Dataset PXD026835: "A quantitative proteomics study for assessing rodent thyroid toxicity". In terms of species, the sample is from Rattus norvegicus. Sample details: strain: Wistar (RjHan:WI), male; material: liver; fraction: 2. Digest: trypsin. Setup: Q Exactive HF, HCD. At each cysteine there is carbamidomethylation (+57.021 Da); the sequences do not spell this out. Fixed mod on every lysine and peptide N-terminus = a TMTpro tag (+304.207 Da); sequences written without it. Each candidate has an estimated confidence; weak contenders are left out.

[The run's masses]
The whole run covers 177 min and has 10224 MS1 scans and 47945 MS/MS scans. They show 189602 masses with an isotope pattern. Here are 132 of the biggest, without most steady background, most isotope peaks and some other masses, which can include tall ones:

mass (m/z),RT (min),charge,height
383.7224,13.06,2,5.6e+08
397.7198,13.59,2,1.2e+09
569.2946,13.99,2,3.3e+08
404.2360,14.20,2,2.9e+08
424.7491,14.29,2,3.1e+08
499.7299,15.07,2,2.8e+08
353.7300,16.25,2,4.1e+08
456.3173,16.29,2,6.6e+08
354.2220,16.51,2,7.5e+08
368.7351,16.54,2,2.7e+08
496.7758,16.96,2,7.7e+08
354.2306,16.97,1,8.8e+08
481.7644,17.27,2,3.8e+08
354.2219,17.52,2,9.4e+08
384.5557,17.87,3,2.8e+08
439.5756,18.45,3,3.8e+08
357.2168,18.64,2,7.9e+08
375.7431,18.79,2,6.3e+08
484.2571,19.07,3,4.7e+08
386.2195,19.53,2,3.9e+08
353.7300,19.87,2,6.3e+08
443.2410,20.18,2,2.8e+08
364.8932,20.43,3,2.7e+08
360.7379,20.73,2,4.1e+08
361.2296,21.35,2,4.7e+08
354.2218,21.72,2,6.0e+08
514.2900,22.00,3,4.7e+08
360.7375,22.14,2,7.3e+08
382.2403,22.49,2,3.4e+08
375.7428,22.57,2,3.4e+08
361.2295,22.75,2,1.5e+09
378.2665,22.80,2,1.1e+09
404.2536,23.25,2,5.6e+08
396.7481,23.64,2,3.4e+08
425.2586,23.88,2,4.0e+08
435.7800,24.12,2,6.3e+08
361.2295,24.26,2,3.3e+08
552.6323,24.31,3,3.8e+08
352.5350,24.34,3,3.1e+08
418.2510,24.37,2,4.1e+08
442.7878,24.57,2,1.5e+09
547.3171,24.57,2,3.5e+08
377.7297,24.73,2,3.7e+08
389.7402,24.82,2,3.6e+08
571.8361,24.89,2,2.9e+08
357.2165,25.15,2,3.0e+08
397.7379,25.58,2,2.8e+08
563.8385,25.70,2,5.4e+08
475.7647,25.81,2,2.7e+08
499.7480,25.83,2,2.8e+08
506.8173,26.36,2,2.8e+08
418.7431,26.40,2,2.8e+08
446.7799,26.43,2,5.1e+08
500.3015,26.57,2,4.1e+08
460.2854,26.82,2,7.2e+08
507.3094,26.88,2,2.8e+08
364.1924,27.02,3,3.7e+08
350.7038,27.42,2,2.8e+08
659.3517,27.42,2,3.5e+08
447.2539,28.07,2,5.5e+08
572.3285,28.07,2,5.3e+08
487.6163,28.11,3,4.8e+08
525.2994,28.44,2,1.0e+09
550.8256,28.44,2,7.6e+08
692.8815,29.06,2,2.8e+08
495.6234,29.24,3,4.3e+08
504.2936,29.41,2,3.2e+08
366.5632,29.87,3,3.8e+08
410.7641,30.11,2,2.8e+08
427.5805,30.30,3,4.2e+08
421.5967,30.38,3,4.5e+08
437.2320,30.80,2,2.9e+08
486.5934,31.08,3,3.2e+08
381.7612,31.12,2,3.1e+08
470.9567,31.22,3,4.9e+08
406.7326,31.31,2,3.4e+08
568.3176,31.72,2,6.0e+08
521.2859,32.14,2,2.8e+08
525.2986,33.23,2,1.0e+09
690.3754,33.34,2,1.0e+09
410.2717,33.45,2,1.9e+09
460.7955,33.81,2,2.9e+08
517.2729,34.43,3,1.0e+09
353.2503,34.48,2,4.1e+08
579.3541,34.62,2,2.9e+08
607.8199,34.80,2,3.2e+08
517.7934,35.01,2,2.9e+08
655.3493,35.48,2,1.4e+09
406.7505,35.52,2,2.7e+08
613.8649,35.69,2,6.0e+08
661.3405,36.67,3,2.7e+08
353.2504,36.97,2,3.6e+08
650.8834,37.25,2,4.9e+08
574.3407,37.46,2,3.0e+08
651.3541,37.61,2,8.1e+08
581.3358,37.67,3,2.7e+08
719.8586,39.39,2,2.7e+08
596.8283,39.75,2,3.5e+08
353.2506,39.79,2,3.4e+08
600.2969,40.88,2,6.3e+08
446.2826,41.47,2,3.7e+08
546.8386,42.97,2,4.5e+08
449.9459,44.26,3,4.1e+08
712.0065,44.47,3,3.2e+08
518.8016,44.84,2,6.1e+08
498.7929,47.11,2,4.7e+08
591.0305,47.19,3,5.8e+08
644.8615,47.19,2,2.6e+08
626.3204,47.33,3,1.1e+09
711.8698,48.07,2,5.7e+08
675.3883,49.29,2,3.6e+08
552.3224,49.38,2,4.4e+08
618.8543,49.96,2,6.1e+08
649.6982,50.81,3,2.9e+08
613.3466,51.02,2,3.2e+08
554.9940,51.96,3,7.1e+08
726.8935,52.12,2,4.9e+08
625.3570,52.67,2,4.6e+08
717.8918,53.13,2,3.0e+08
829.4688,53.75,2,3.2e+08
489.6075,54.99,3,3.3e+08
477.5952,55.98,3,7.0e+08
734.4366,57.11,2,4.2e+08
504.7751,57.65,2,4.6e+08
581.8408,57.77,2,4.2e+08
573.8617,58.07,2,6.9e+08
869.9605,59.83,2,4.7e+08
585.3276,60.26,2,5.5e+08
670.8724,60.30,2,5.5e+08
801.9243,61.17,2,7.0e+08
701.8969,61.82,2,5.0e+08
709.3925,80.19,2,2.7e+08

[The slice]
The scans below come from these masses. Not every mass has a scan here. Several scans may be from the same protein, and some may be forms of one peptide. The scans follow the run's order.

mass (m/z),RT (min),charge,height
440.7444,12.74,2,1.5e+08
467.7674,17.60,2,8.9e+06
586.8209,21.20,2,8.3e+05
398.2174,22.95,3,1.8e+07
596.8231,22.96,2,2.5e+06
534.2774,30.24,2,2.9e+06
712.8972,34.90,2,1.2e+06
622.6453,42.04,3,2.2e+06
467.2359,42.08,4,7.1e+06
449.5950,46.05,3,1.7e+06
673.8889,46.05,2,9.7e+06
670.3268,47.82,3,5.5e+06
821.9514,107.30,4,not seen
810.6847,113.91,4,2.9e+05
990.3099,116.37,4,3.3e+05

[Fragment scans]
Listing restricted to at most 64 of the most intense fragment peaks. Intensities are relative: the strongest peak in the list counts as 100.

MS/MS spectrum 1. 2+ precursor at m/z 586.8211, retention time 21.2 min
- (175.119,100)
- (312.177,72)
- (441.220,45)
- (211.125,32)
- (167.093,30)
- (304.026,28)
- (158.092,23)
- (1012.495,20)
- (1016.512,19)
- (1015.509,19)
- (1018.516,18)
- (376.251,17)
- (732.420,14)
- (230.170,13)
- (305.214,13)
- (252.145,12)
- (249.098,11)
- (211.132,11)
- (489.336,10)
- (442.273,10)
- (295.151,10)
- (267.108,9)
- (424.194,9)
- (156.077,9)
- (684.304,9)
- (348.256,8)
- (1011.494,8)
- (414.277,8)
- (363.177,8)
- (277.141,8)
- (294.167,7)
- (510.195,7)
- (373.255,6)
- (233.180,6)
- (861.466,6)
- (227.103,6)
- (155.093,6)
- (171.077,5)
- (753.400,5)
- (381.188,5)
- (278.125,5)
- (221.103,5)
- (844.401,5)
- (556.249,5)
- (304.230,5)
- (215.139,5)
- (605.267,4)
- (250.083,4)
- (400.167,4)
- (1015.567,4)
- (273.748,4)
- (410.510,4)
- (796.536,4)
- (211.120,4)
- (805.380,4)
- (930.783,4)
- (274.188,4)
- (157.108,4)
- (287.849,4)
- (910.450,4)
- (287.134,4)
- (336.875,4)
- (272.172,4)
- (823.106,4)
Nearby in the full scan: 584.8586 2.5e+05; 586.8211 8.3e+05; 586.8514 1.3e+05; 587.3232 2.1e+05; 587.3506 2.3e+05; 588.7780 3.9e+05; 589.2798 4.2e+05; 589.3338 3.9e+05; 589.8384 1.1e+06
Peaks accounted for:
- y1 +R, 175.119
- y2 +H, 312.177
- y3 +E, 441.220
- y4 +D, 556.249
- y6 +AG, 684.304
- b1 +A, 376.251
- b2 +I, 489.336
- b5 +AGD, 732.420
- b6 +E, 861.466
- y1-H2O, 157.108
- y1-NH3, 158.092
- y2-H2O, 294.167
- y2-NH3, 295.151
- y3-NH3, 424.194
- a1, 348.256
- int EH-H2O, 249.098
- int EH, 267.108
- whole tag, 305.214
Proposed peptide: AIAGDEHR
ID confidence: very strong
Protein: Serine/threonine-protein phosphatase 5 (Ppp5c, P53042)

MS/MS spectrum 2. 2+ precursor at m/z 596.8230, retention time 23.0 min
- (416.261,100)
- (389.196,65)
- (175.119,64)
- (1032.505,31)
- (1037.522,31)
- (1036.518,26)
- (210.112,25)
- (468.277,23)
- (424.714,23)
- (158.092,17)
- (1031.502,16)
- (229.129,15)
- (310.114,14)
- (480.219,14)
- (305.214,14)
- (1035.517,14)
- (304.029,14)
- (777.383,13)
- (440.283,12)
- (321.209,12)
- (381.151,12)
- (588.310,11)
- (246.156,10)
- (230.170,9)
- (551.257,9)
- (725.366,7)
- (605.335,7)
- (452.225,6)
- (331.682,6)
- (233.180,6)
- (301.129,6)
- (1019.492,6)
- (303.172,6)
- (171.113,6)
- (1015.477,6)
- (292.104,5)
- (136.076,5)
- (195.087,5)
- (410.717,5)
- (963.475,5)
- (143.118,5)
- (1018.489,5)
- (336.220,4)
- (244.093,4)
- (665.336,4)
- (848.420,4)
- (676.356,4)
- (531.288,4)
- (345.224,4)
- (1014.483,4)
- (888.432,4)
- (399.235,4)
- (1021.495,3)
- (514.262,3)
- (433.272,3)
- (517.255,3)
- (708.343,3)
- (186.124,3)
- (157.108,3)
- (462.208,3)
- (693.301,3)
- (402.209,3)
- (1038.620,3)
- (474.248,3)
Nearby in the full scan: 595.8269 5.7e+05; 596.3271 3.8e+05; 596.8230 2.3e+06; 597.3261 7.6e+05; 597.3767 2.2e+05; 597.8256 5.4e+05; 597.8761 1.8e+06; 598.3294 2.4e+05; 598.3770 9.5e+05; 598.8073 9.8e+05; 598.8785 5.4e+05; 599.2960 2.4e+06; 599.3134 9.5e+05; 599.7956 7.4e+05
Peaks accounted for:
- y1 +R, 175.119
- y2 +A, 246.156
- y3 +V, 345.224
- y4 +A, 416.261
- y5 +D, 531.288
- y6 +G, 588.310
- y7 +H, 725.366
- b1 +Y, 468.277
- b2 +H, 605.335
- b4 +GD, 777.383
- b4^2, 389.196
- b5 +A, 848.420
- b5^2, 424.714
- b6^2 +V, 474.248
- y1-H2O, 157.108
- y1-NH3, 158.092
- y2-NH3, 229.129
- y4-NH3, 399.235
- y5-NH3, 514.262
- y7-NH3, 708.343
- a1, 440.283
- int AV-CO, 143.118
- int AV, 171.113
- int HG, 195.087
- int GDA, 244.093
- int HGD, 310.114
- int HGDA, 381.151
- imm(Y), 136.076
- whole tag, 305.214
Proposed peptide: YHGDAVAR
ID confidence: very strong
Protein: Methylcrotonoyl-CoA carboxylase beta chain, mitochondrial (Mccc2, Q5XIT9)

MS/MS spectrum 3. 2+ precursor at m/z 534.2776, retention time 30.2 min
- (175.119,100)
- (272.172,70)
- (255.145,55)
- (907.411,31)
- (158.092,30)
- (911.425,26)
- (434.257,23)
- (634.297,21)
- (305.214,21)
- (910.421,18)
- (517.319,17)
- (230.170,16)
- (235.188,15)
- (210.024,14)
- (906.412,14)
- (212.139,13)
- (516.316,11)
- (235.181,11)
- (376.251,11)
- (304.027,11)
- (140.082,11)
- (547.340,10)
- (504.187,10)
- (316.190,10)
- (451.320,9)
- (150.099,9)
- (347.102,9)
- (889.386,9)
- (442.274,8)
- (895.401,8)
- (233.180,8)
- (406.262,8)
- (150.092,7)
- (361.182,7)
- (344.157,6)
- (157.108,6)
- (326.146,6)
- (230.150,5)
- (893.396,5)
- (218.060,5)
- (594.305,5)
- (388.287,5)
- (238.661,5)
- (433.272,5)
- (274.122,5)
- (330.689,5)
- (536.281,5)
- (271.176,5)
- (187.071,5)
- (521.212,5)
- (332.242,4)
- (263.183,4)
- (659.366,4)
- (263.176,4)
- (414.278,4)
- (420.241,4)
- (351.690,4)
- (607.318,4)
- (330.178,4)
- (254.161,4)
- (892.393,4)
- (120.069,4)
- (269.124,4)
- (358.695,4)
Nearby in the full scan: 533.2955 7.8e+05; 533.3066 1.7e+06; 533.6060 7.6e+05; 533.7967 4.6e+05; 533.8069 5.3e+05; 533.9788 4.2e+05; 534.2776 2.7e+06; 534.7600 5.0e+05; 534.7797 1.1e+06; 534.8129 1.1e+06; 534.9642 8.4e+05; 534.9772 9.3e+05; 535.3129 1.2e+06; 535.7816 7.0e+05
Peaks accounted for: -
Proposed peptide: no reliable match

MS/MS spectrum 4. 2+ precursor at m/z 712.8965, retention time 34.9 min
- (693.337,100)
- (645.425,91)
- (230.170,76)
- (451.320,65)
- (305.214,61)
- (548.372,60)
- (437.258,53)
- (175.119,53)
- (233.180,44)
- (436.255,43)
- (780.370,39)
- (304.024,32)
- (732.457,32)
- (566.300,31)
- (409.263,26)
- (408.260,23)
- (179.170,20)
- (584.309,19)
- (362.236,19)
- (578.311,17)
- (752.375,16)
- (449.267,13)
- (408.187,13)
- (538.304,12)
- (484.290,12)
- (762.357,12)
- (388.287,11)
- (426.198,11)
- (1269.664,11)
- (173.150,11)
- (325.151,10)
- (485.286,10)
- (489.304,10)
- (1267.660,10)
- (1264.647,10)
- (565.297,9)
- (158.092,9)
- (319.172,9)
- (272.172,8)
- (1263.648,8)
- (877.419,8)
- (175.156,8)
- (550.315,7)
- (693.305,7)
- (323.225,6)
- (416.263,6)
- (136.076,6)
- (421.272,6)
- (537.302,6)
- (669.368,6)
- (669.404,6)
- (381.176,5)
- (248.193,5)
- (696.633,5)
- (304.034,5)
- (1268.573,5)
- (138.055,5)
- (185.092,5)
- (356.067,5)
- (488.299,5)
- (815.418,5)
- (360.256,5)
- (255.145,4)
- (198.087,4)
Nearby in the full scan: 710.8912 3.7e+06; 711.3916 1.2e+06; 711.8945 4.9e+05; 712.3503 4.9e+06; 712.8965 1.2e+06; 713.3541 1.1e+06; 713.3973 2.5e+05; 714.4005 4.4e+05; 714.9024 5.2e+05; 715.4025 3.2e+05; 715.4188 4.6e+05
Peaks accounted for:
- y1 +K, 451.320
- y2 +P, 548.372
- y3 +P, 645.425
- y4 +S, 732.457
- b1 +G, 362.236
- b2 +S, 449.267
- b3 +E, 578.311
- b4 +D, 693.337
- b5 +S, 780.370
- b6 +P, 877.419
- b5-H2O, 762.357
- a2, 421.272
- a3, 550.315
- a5, 752.375
- whole tag, 305.214
Proposed peptide: GSEDSPPK
ID confidence: very strong
Protein: Phosphatidylserine synthase 1 (Ptdss1, Q5PQL5)

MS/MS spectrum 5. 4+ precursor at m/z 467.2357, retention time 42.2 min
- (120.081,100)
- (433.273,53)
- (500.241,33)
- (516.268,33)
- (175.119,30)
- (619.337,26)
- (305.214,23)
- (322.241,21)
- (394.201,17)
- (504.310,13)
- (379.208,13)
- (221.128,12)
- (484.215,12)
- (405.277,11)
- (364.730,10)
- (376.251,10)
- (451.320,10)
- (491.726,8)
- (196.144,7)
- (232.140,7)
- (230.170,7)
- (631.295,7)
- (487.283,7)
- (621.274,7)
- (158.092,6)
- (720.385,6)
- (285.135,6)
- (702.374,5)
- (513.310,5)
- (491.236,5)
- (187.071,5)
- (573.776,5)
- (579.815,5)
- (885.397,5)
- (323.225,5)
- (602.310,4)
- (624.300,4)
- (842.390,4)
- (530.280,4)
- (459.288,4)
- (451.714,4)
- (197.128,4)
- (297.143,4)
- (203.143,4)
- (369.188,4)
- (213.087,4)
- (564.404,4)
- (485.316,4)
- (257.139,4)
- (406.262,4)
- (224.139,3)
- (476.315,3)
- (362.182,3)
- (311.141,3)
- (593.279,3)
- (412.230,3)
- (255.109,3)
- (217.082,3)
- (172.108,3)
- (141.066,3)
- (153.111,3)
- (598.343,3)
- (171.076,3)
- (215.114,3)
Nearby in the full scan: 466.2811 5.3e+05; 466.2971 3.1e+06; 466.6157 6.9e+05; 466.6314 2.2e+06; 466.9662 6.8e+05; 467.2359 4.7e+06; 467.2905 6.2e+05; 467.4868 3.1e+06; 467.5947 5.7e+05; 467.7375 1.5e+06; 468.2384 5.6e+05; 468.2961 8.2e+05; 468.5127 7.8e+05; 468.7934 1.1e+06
Peaks accounted for:
- y1 +R, 175.119
- y2 +G, 232.140
- y3 +F, 379.208
- y4 +H, 516.268
- y5 +D, 631.295
- y6^2 +R, 394.201
- y7^2 +D, 451.714
- y8^2 +P, 500.241
- y9^2 +F, 573.776
- y10^2 +T, 624.300
- b1 +Q, 433.273
- b2 +A, 504.310
- b3 +D, 619.337
- b4 +T, 720.385
- y1-NH3, 158.092
- y2-NH3, 215.114
- y3-NH3, 362.182
- y7-NH3, 885.397
- y8-H2O^2, 491.236
- y8-NH3^2, 491.726
- b2-NH3, 487.283
- b3-NH3, 602.310
- b4-H2O, 702.374
- a1, 405.277
- a2, 476.315
- int AD, 187.071
- int PD, 213.087
- int DT, 217.082
- int HF-CO, 257.139
- int HF, 285.135
- int PDR, 369.188
- int PDRD, 484.215
- int PDRDH, 621.274
- imm(F), 120.081
- whole tag, 305.214
Proposed peptide: QADTFPDRDHFGR
ID confidence: very strong
Protein: Methylcrotonoyl-CoA carboxylase beta chain, mitochondrial (Mccc2, Q5XIT9)

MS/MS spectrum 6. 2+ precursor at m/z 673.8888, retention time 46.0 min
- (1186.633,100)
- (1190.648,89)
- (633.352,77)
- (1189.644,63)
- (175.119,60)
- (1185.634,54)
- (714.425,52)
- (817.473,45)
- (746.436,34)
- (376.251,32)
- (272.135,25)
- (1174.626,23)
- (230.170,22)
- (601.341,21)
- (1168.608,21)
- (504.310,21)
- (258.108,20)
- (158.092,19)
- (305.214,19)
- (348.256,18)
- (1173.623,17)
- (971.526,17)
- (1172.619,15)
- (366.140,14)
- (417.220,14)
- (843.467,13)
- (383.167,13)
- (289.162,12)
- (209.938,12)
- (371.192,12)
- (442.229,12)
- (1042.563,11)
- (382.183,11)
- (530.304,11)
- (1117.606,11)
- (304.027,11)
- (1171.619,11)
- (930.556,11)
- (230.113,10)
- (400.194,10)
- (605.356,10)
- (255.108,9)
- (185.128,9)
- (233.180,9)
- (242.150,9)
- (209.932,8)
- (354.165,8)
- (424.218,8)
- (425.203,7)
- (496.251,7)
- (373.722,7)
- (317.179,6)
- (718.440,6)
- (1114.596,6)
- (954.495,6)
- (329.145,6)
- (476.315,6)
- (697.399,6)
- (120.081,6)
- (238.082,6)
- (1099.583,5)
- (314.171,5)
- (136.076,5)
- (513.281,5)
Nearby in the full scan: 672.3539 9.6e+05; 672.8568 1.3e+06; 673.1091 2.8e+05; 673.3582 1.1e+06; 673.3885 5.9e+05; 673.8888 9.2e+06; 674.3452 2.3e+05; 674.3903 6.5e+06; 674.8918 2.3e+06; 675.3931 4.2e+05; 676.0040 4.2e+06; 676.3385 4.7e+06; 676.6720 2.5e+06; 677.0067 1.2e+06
Peaks accounted for:
- y1 +R, 175.119
- y2 +N, 289.162
- y3 +Q, 417.220
- y4 +L, 530.304
- y5 +A, 601.341
- y6 +I, 714.425
- y7 +E, 843.467
- y8 +Q, 971.526
- b1 +A, 376.251
- b2 +Q, 504.310
- b3 +E, 633.352
- b4 +I, 746.436
- b5 +A, 817.473
- b6 +L, 930.556
- y1-NH3, 158.092
- y2-NH3, 272.135
- y3-NH3, 400.194
- y4-NH3, 513.281
- y6-NH3, 697.399
- y8-NH3, 954.495
- a1, 348.256
- a2, 476.315
- a3, 605.356
- a4, 718.440
- int IA, 185.128
- int QE-CO, 230.113
- int LQ, 242.150
- int QE, 258.108
- int EIA, 314.171
- int QEI, 371.192
- int QEIA, 442.229
- whole tag, 305.214
Proposed peptide: AQEIALQNR
ID confidence: very strong
Protein: Methylcrotonoyl-CoA carboxylase beta chain, mitochondrial (Mccc2, Q5XIT9)

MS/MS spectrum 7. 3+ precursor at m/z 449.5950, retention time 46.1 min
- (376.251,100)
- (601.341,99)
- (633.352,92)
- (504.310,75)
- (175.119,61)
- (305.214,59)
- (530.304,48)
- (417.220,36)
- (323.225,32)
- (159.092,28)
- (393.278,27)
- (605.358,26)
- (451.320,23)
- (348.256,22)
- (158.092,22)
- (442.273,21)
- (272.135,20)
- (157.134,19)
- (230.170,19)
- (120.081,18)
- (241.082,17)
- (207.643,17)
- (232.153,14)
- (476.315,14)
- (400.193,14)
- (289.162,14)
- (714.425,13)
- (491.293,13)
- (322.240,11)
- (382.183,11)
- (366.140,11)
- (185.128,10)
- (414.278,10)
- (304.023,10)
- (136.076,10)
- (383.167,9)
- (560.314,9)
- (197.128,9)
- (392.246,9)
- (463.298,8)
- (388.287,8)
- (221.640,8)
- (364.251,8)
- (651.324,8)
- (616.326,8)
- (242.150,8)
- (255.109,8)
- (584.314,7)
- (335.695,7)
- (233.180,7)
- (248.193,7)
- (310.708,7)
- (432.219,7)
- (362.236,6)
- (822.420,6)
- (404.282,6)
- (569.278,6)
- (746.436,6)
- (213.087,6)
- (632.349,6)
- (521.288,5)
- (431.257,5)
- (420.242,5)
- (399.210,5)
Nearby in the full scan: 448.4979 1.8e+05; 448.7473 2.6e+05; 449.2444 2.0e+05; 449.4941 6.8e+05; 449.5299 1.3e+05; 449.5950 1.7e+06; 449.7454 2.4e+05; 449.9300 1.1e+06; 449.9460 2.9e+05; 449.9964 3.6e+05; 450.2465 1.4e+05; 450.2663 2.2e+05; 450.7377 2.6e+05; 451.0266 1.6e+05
Same neutral mass as scan 6, in a different charge state and at about the same time. The peaks in common include that scan's b3, b4, y1, y2, y3, y4, y5 and y6.
Peaks accounted for:
- y1 +R, 175.119
- y2 +N, 289.162
- y3 +Q, 417.220
- y4 +L, 530.304
- y5 +A, 601.341
- y6 +I, 714.425
- b1 +A, 376.251
- b2 +Q, 504.310
- b3 +E, 633.352
- b4 +I, 746.436
- y1-NH3, 158.092
- y2-NH3, 272.135
- y3-H2O, 399.210
- y3-NH3, 400.193
- y5-NH3, 584.314
- b3-NH3, 616.326
- a1, 348.256
- a2, 476.315
- a3, 605.358
- int IA-CO, 157.134
- int IA, 185.128
- int LQ, 242.150
- whole tag, 305.214
Proposed peptide: AQEIALQNR
ID confidence: very strong
Protein: Methylcrotonoyl-CoA carboxylase beta chain, mitochondrial (Mccc2, Q5XIT9)

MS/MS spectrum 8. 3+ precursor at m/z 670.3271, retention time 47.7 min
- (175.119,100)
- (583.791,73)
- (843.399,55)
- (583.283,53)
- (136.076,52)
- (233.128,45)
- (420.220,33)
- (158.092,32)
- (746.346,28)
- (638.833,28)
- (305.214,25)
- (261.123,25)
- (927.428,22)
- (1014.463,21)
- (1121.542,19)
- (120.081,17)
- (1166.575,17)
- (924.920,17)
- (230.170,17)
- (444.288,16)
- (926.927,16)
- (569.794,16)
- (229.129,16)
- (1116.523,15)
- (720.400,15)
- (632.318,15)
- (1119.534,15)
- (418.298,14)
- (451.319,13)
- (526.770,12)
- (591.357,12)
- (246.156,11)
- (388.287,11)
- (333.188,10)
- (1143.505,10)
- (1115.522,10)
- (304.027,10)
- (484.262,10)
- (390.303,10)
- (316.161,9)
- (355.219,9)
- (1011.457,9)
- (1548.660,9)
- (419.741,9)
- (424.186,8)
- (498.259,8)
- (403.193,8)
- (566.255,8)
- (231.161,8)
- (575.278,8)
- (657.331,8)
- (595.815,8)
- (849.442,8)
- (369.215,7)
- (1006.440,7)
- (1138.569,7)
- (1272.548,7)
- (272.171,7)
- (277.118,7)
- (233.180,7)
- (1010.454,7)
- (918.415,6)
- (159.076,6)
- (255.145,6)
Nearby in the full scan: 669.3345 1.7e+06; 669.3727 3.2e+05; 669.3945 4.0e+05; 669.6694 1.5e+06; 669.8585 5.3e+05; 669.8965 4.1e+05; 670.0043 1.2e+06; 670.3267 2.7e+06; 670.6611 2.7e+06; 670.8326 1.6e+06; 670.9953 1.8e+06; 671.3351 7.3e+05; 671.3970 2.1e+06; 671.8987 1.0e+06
Peaks accounted for:
- y1 +R, 175.119
- y2 +A, 246.156
- y3 +S, 333.188
- y4 +S, 420.220
- y5 +Y, 583.283
- y6 +Y, 746.346
- y7 +P, 843.399
- y9 +GN, 1014.463
- y10 +E, 1143.505
- y11 +E, 1272.548
- y13 +FE, 1548.660
- b1^2 +R, 231.161
- b3^2 +FE, 369.215
- b5^2 +EE, 498.259
- b6^2 +G, 526.770
- b7 +N, 1166.575
- b7^2, 583.791
- b8^2 +P, 632.318
- y1-NH3, 158.092
- y2-NH3, 229.129
- y3-NH3, 316.161
- y4-NH3, 403.193
- y5-NH3, 566.255
- b2-NH3, 591.357
- b3-NH3, 720.400
- b4-NH3, 849.442
- b7-NH3^2, 575.278
- int SA, 159.076
- int PY-CO, 233.128
- int PY, 261.123
- int FE, 277.118
- int PYY, 424.186
- imm(F), 120.081
- imm(Y), 136.076
- whole tag, 305.214
Proposed peptide: RFEEEGNPYYSSAR
ID confidence: very strong
Protein: Methylcrotonoyl-CoA carboxylase beta chain, mitochondrial (Mccc2, Q5XIT9)

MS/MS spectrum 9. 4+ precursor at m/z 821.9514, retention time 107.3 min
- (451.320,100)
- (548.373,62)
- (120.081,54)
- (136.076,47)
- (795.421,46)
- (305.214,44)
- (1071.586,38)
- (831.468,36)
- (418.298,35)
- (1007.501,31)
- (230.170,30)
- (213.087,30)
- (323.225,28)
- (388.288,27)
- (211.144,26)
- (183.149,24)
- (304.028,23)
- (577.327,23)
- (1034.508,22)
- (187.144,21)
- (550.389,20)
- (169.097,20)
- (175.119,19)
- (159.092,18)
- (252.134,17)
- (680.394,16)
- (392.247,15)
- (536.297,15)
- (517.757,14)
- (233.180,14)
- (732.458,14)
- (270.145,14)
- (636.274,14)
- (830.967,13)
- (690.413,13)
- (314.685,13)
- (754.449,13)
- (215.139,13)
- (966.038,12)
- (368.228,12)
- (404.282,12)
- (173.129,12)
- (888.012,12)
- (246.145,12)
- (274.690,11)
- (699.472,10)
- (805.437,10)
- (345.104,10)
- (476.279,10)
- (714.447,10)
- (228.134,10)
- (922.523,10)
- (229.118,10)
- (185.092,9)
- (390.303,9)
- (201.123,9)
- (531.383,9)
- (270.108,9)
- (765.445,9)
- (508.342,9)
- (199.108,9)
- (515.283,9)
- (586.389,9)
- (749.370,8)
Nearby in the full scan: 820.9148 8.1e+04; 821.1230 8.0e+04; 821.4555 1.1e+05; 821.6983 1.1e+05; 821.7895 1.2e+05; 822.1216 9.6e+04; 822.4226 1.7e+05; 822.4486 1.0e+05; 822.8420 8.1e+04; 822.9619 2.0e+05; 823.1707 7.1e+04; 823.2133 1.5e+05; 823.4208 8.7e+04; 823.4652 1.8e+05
Peaks accounted for: -
Proposed peptide: no confident match

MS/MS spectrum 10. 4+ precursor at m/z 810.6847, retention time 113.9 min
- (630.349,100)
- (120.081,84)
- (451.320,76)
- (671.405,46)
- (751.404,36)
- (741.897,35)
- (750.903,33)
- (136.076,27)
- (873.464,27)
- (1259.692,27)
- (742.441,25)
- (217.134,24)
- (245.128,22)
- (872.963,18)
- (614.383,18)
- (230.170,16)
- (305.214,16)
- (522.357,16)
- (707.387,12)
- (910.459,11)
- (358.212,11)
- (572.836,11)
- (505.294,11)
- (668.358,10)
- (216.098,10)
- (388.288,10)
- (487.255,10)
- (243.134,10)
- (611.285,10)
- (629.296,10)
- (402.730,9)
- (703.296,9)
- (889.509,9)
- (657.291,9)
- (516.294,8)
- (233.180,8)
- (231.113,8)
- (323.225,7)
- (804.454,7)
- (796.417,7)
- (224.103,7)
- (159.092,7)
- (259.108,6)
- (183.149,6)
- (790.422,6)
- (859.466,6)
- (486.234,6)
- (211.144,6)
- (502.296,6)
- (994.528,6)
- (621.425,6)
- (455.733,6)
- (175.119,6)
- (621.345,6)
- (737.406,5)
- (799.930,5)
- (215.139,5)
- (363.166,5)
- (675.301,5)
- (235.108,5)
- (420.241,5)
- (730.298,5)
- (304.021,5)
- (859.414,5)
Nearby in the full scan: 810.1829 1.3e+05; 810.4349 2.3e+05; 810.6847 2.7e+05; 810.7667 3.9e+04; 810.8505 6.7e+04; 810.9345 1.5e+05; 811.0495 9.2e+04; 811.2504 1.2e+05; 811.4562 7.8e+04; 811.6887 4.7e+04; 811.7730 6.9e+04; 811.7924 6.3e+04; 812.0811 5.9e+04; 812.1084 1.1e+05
Peaks accounted for:
- y1 +K, 451.320
- y2 +Y, 614.383
- y3 +G, 671.405
- y4 +A, 742.441
- y5 +F, 889.509
- b1 +D, 420.241
- b4 +RID, 804.454
- b4^2, 402.730
- b6^2 +NL, 516.294
- b7^2 +I, 572.836
- b8 +D, 1259.692
- b8^2, 630.349
- b10^2 +PG, 707.387
- b11^2 +S, 750.903
- b13^2 +PF, 872.963
- b8-H2O^2, 621.345
- b11-H2O^2, 741.897
- b12-H2O^2, 790.422
- int LE-CO, 215.139
- int SQ, 216.098
- int PF-CO, 217.134
- int FS, 235.108
- int LE, 243.134
- int PF, 245.128
- int PFL, 358.212
- int FSQ, 363.166
- int PGSPF, 486.234
- int PFLE, 487.255
- imm(F), 120.081
- imm(Y), 136.076
- whole tag, 305.214
- b11^2+i, 751.404
- b13^2+i, 873.464
Proposed peptide: DRIDNLIDPGSPFLEFSQFAGYK via the M+2 peak
ID confidence: very strong
Protein: Methylcrotonoyl-CoA carboxylase beta chain, mitochondrial (Mccc2, Q5XIT9)

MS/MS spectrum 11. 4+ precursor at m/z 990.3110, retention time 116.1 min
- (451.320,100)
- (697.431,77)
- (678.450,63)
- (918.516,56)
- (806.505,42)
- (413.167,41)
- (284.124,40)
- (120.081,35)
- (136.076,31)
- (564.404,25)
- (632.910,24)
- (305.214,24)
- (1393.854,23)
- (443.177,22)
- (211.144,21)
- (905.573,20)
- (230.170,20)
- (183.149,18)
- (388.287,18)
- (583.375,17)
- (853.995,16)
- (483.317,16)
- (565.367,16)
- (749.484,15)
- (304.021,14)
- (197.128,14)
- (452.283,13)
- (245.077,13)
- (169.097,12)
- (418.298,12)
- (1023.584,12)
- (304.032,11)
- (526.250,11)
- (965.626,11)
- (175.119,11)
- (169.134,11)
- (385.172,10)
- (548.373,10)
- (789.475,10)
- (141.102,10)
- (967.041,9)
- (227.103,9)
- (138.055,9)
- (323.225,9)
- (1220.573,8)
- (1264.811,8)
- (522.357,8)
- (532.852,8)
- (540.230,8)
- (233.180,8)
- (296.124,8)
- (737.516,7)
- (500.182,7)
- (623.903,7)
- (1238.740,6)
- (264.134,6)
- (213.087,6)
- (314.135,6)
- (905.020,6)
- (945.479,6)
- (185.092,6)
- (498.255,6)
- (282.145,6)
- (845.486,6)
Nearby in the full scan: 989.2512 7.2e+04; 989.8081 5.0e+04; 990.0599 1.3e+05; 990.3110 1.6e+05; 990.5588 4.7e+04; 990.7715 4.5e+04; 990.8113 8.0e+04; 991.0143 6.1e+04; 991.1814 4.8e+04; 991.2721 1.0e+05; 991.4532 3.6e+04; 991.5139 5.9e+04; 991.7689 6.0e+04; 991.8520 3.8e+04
Peaks accounted for:
- y1 +K, 451.320
- y2 +L, 564.404
- y3 +N, 678.450
- y4 +A, 749.484
- y5 +G, 806.505
- y6 +V, 905.573
- y9 +YGI, 1238.740
- b1 +K, 737.516
- b3 +LD, 965.626
- b3^2, 483.317
- b4^2 +V, 532.852
- b5^2 +T, 583.375
- b6 +V, 1264.811
- b6^2, 632.910
- b7 +E, 1393.854
- b7^2, 697.431
- b9^2 +PS, 789.475
- b10^2 +E, 853.995
- b11^2 +E, 918.516
- b12^2 +P, 967.041
- b13^2 +L, 1023.584
- b6-H2O^2, 623.903
- b10-NH3^2, 845.486
- int PA-CO, 141.102
- int PA, 169.097
- int PL-CO, 183.149
- int PS, 185.092
- int PL, 211.144
- int EP, 227.103
- int DE, 245.077
- int PAD, 284.124
- int EPS-H2O, 296.124
- int EPS, 314.135
- int PADE, 413.167
- int EPSE, 443.177
- int PADEL, 526.250
- int PSEEP, 540.230
- imm(F), 120.081
- imm(Y), 136.076
- whole tag, 305.214
Proposed peptide: KLDVTVEPSEEPLFPADELYGIVGANLK via the M+2 peak
ID confidence: very strong
Protein: Methylcrotonoyl-CoA carboxylase beta chain, mitochondrial (Mccc2, Q5XIT9)

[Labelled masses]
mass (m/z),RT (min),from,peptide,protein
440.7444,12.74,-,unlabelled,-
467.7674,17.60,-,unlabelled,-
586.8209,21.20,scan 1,AIAGDEHR,Ppp5c
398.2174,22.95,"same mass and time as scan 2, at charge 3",YHGDAVAR,Mccc2
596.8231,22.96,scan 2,YHGDAVAR,Mccc2
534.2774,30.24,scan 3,unlabelled,-
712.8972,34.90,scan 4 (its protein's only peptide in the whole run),GSEDSPPK,Ptdss1 (rests on one peptide)
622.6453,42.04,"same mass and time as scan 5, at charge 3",QADTFPDRDHFGR,Mccc2
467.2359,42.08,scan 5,QADTFPDRDHFGR,Mccc2
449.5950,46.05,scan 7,AQEIALQNR,Mccc2
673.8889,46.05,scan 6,AQEIALQNR,Mccc2
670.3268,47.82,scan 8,RFEEEGNPYYSSAR,Mccc2
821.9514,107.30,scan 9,unlabelled,-
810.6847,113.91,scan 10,DRIDNLIDPGSPFLEFSQFAGYK via the M+2 peak,Mccc2
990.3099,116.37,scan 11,KLDVTVEPSEEPLFPADELYGIVGANLK via the M+2 peak,Mccc2

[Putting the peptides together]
- Scans 2, 5, 6, 7, 8, 10 and 11: 6 peptides of Methylcrotonoyl-CoA carboxylase beta chain, mitochondrial (Mccc2, Q5XIT9). These scans cover residues 23-30, 85-107, 156-164, 181-193, 299-326 and 512-525 of its 563 residues.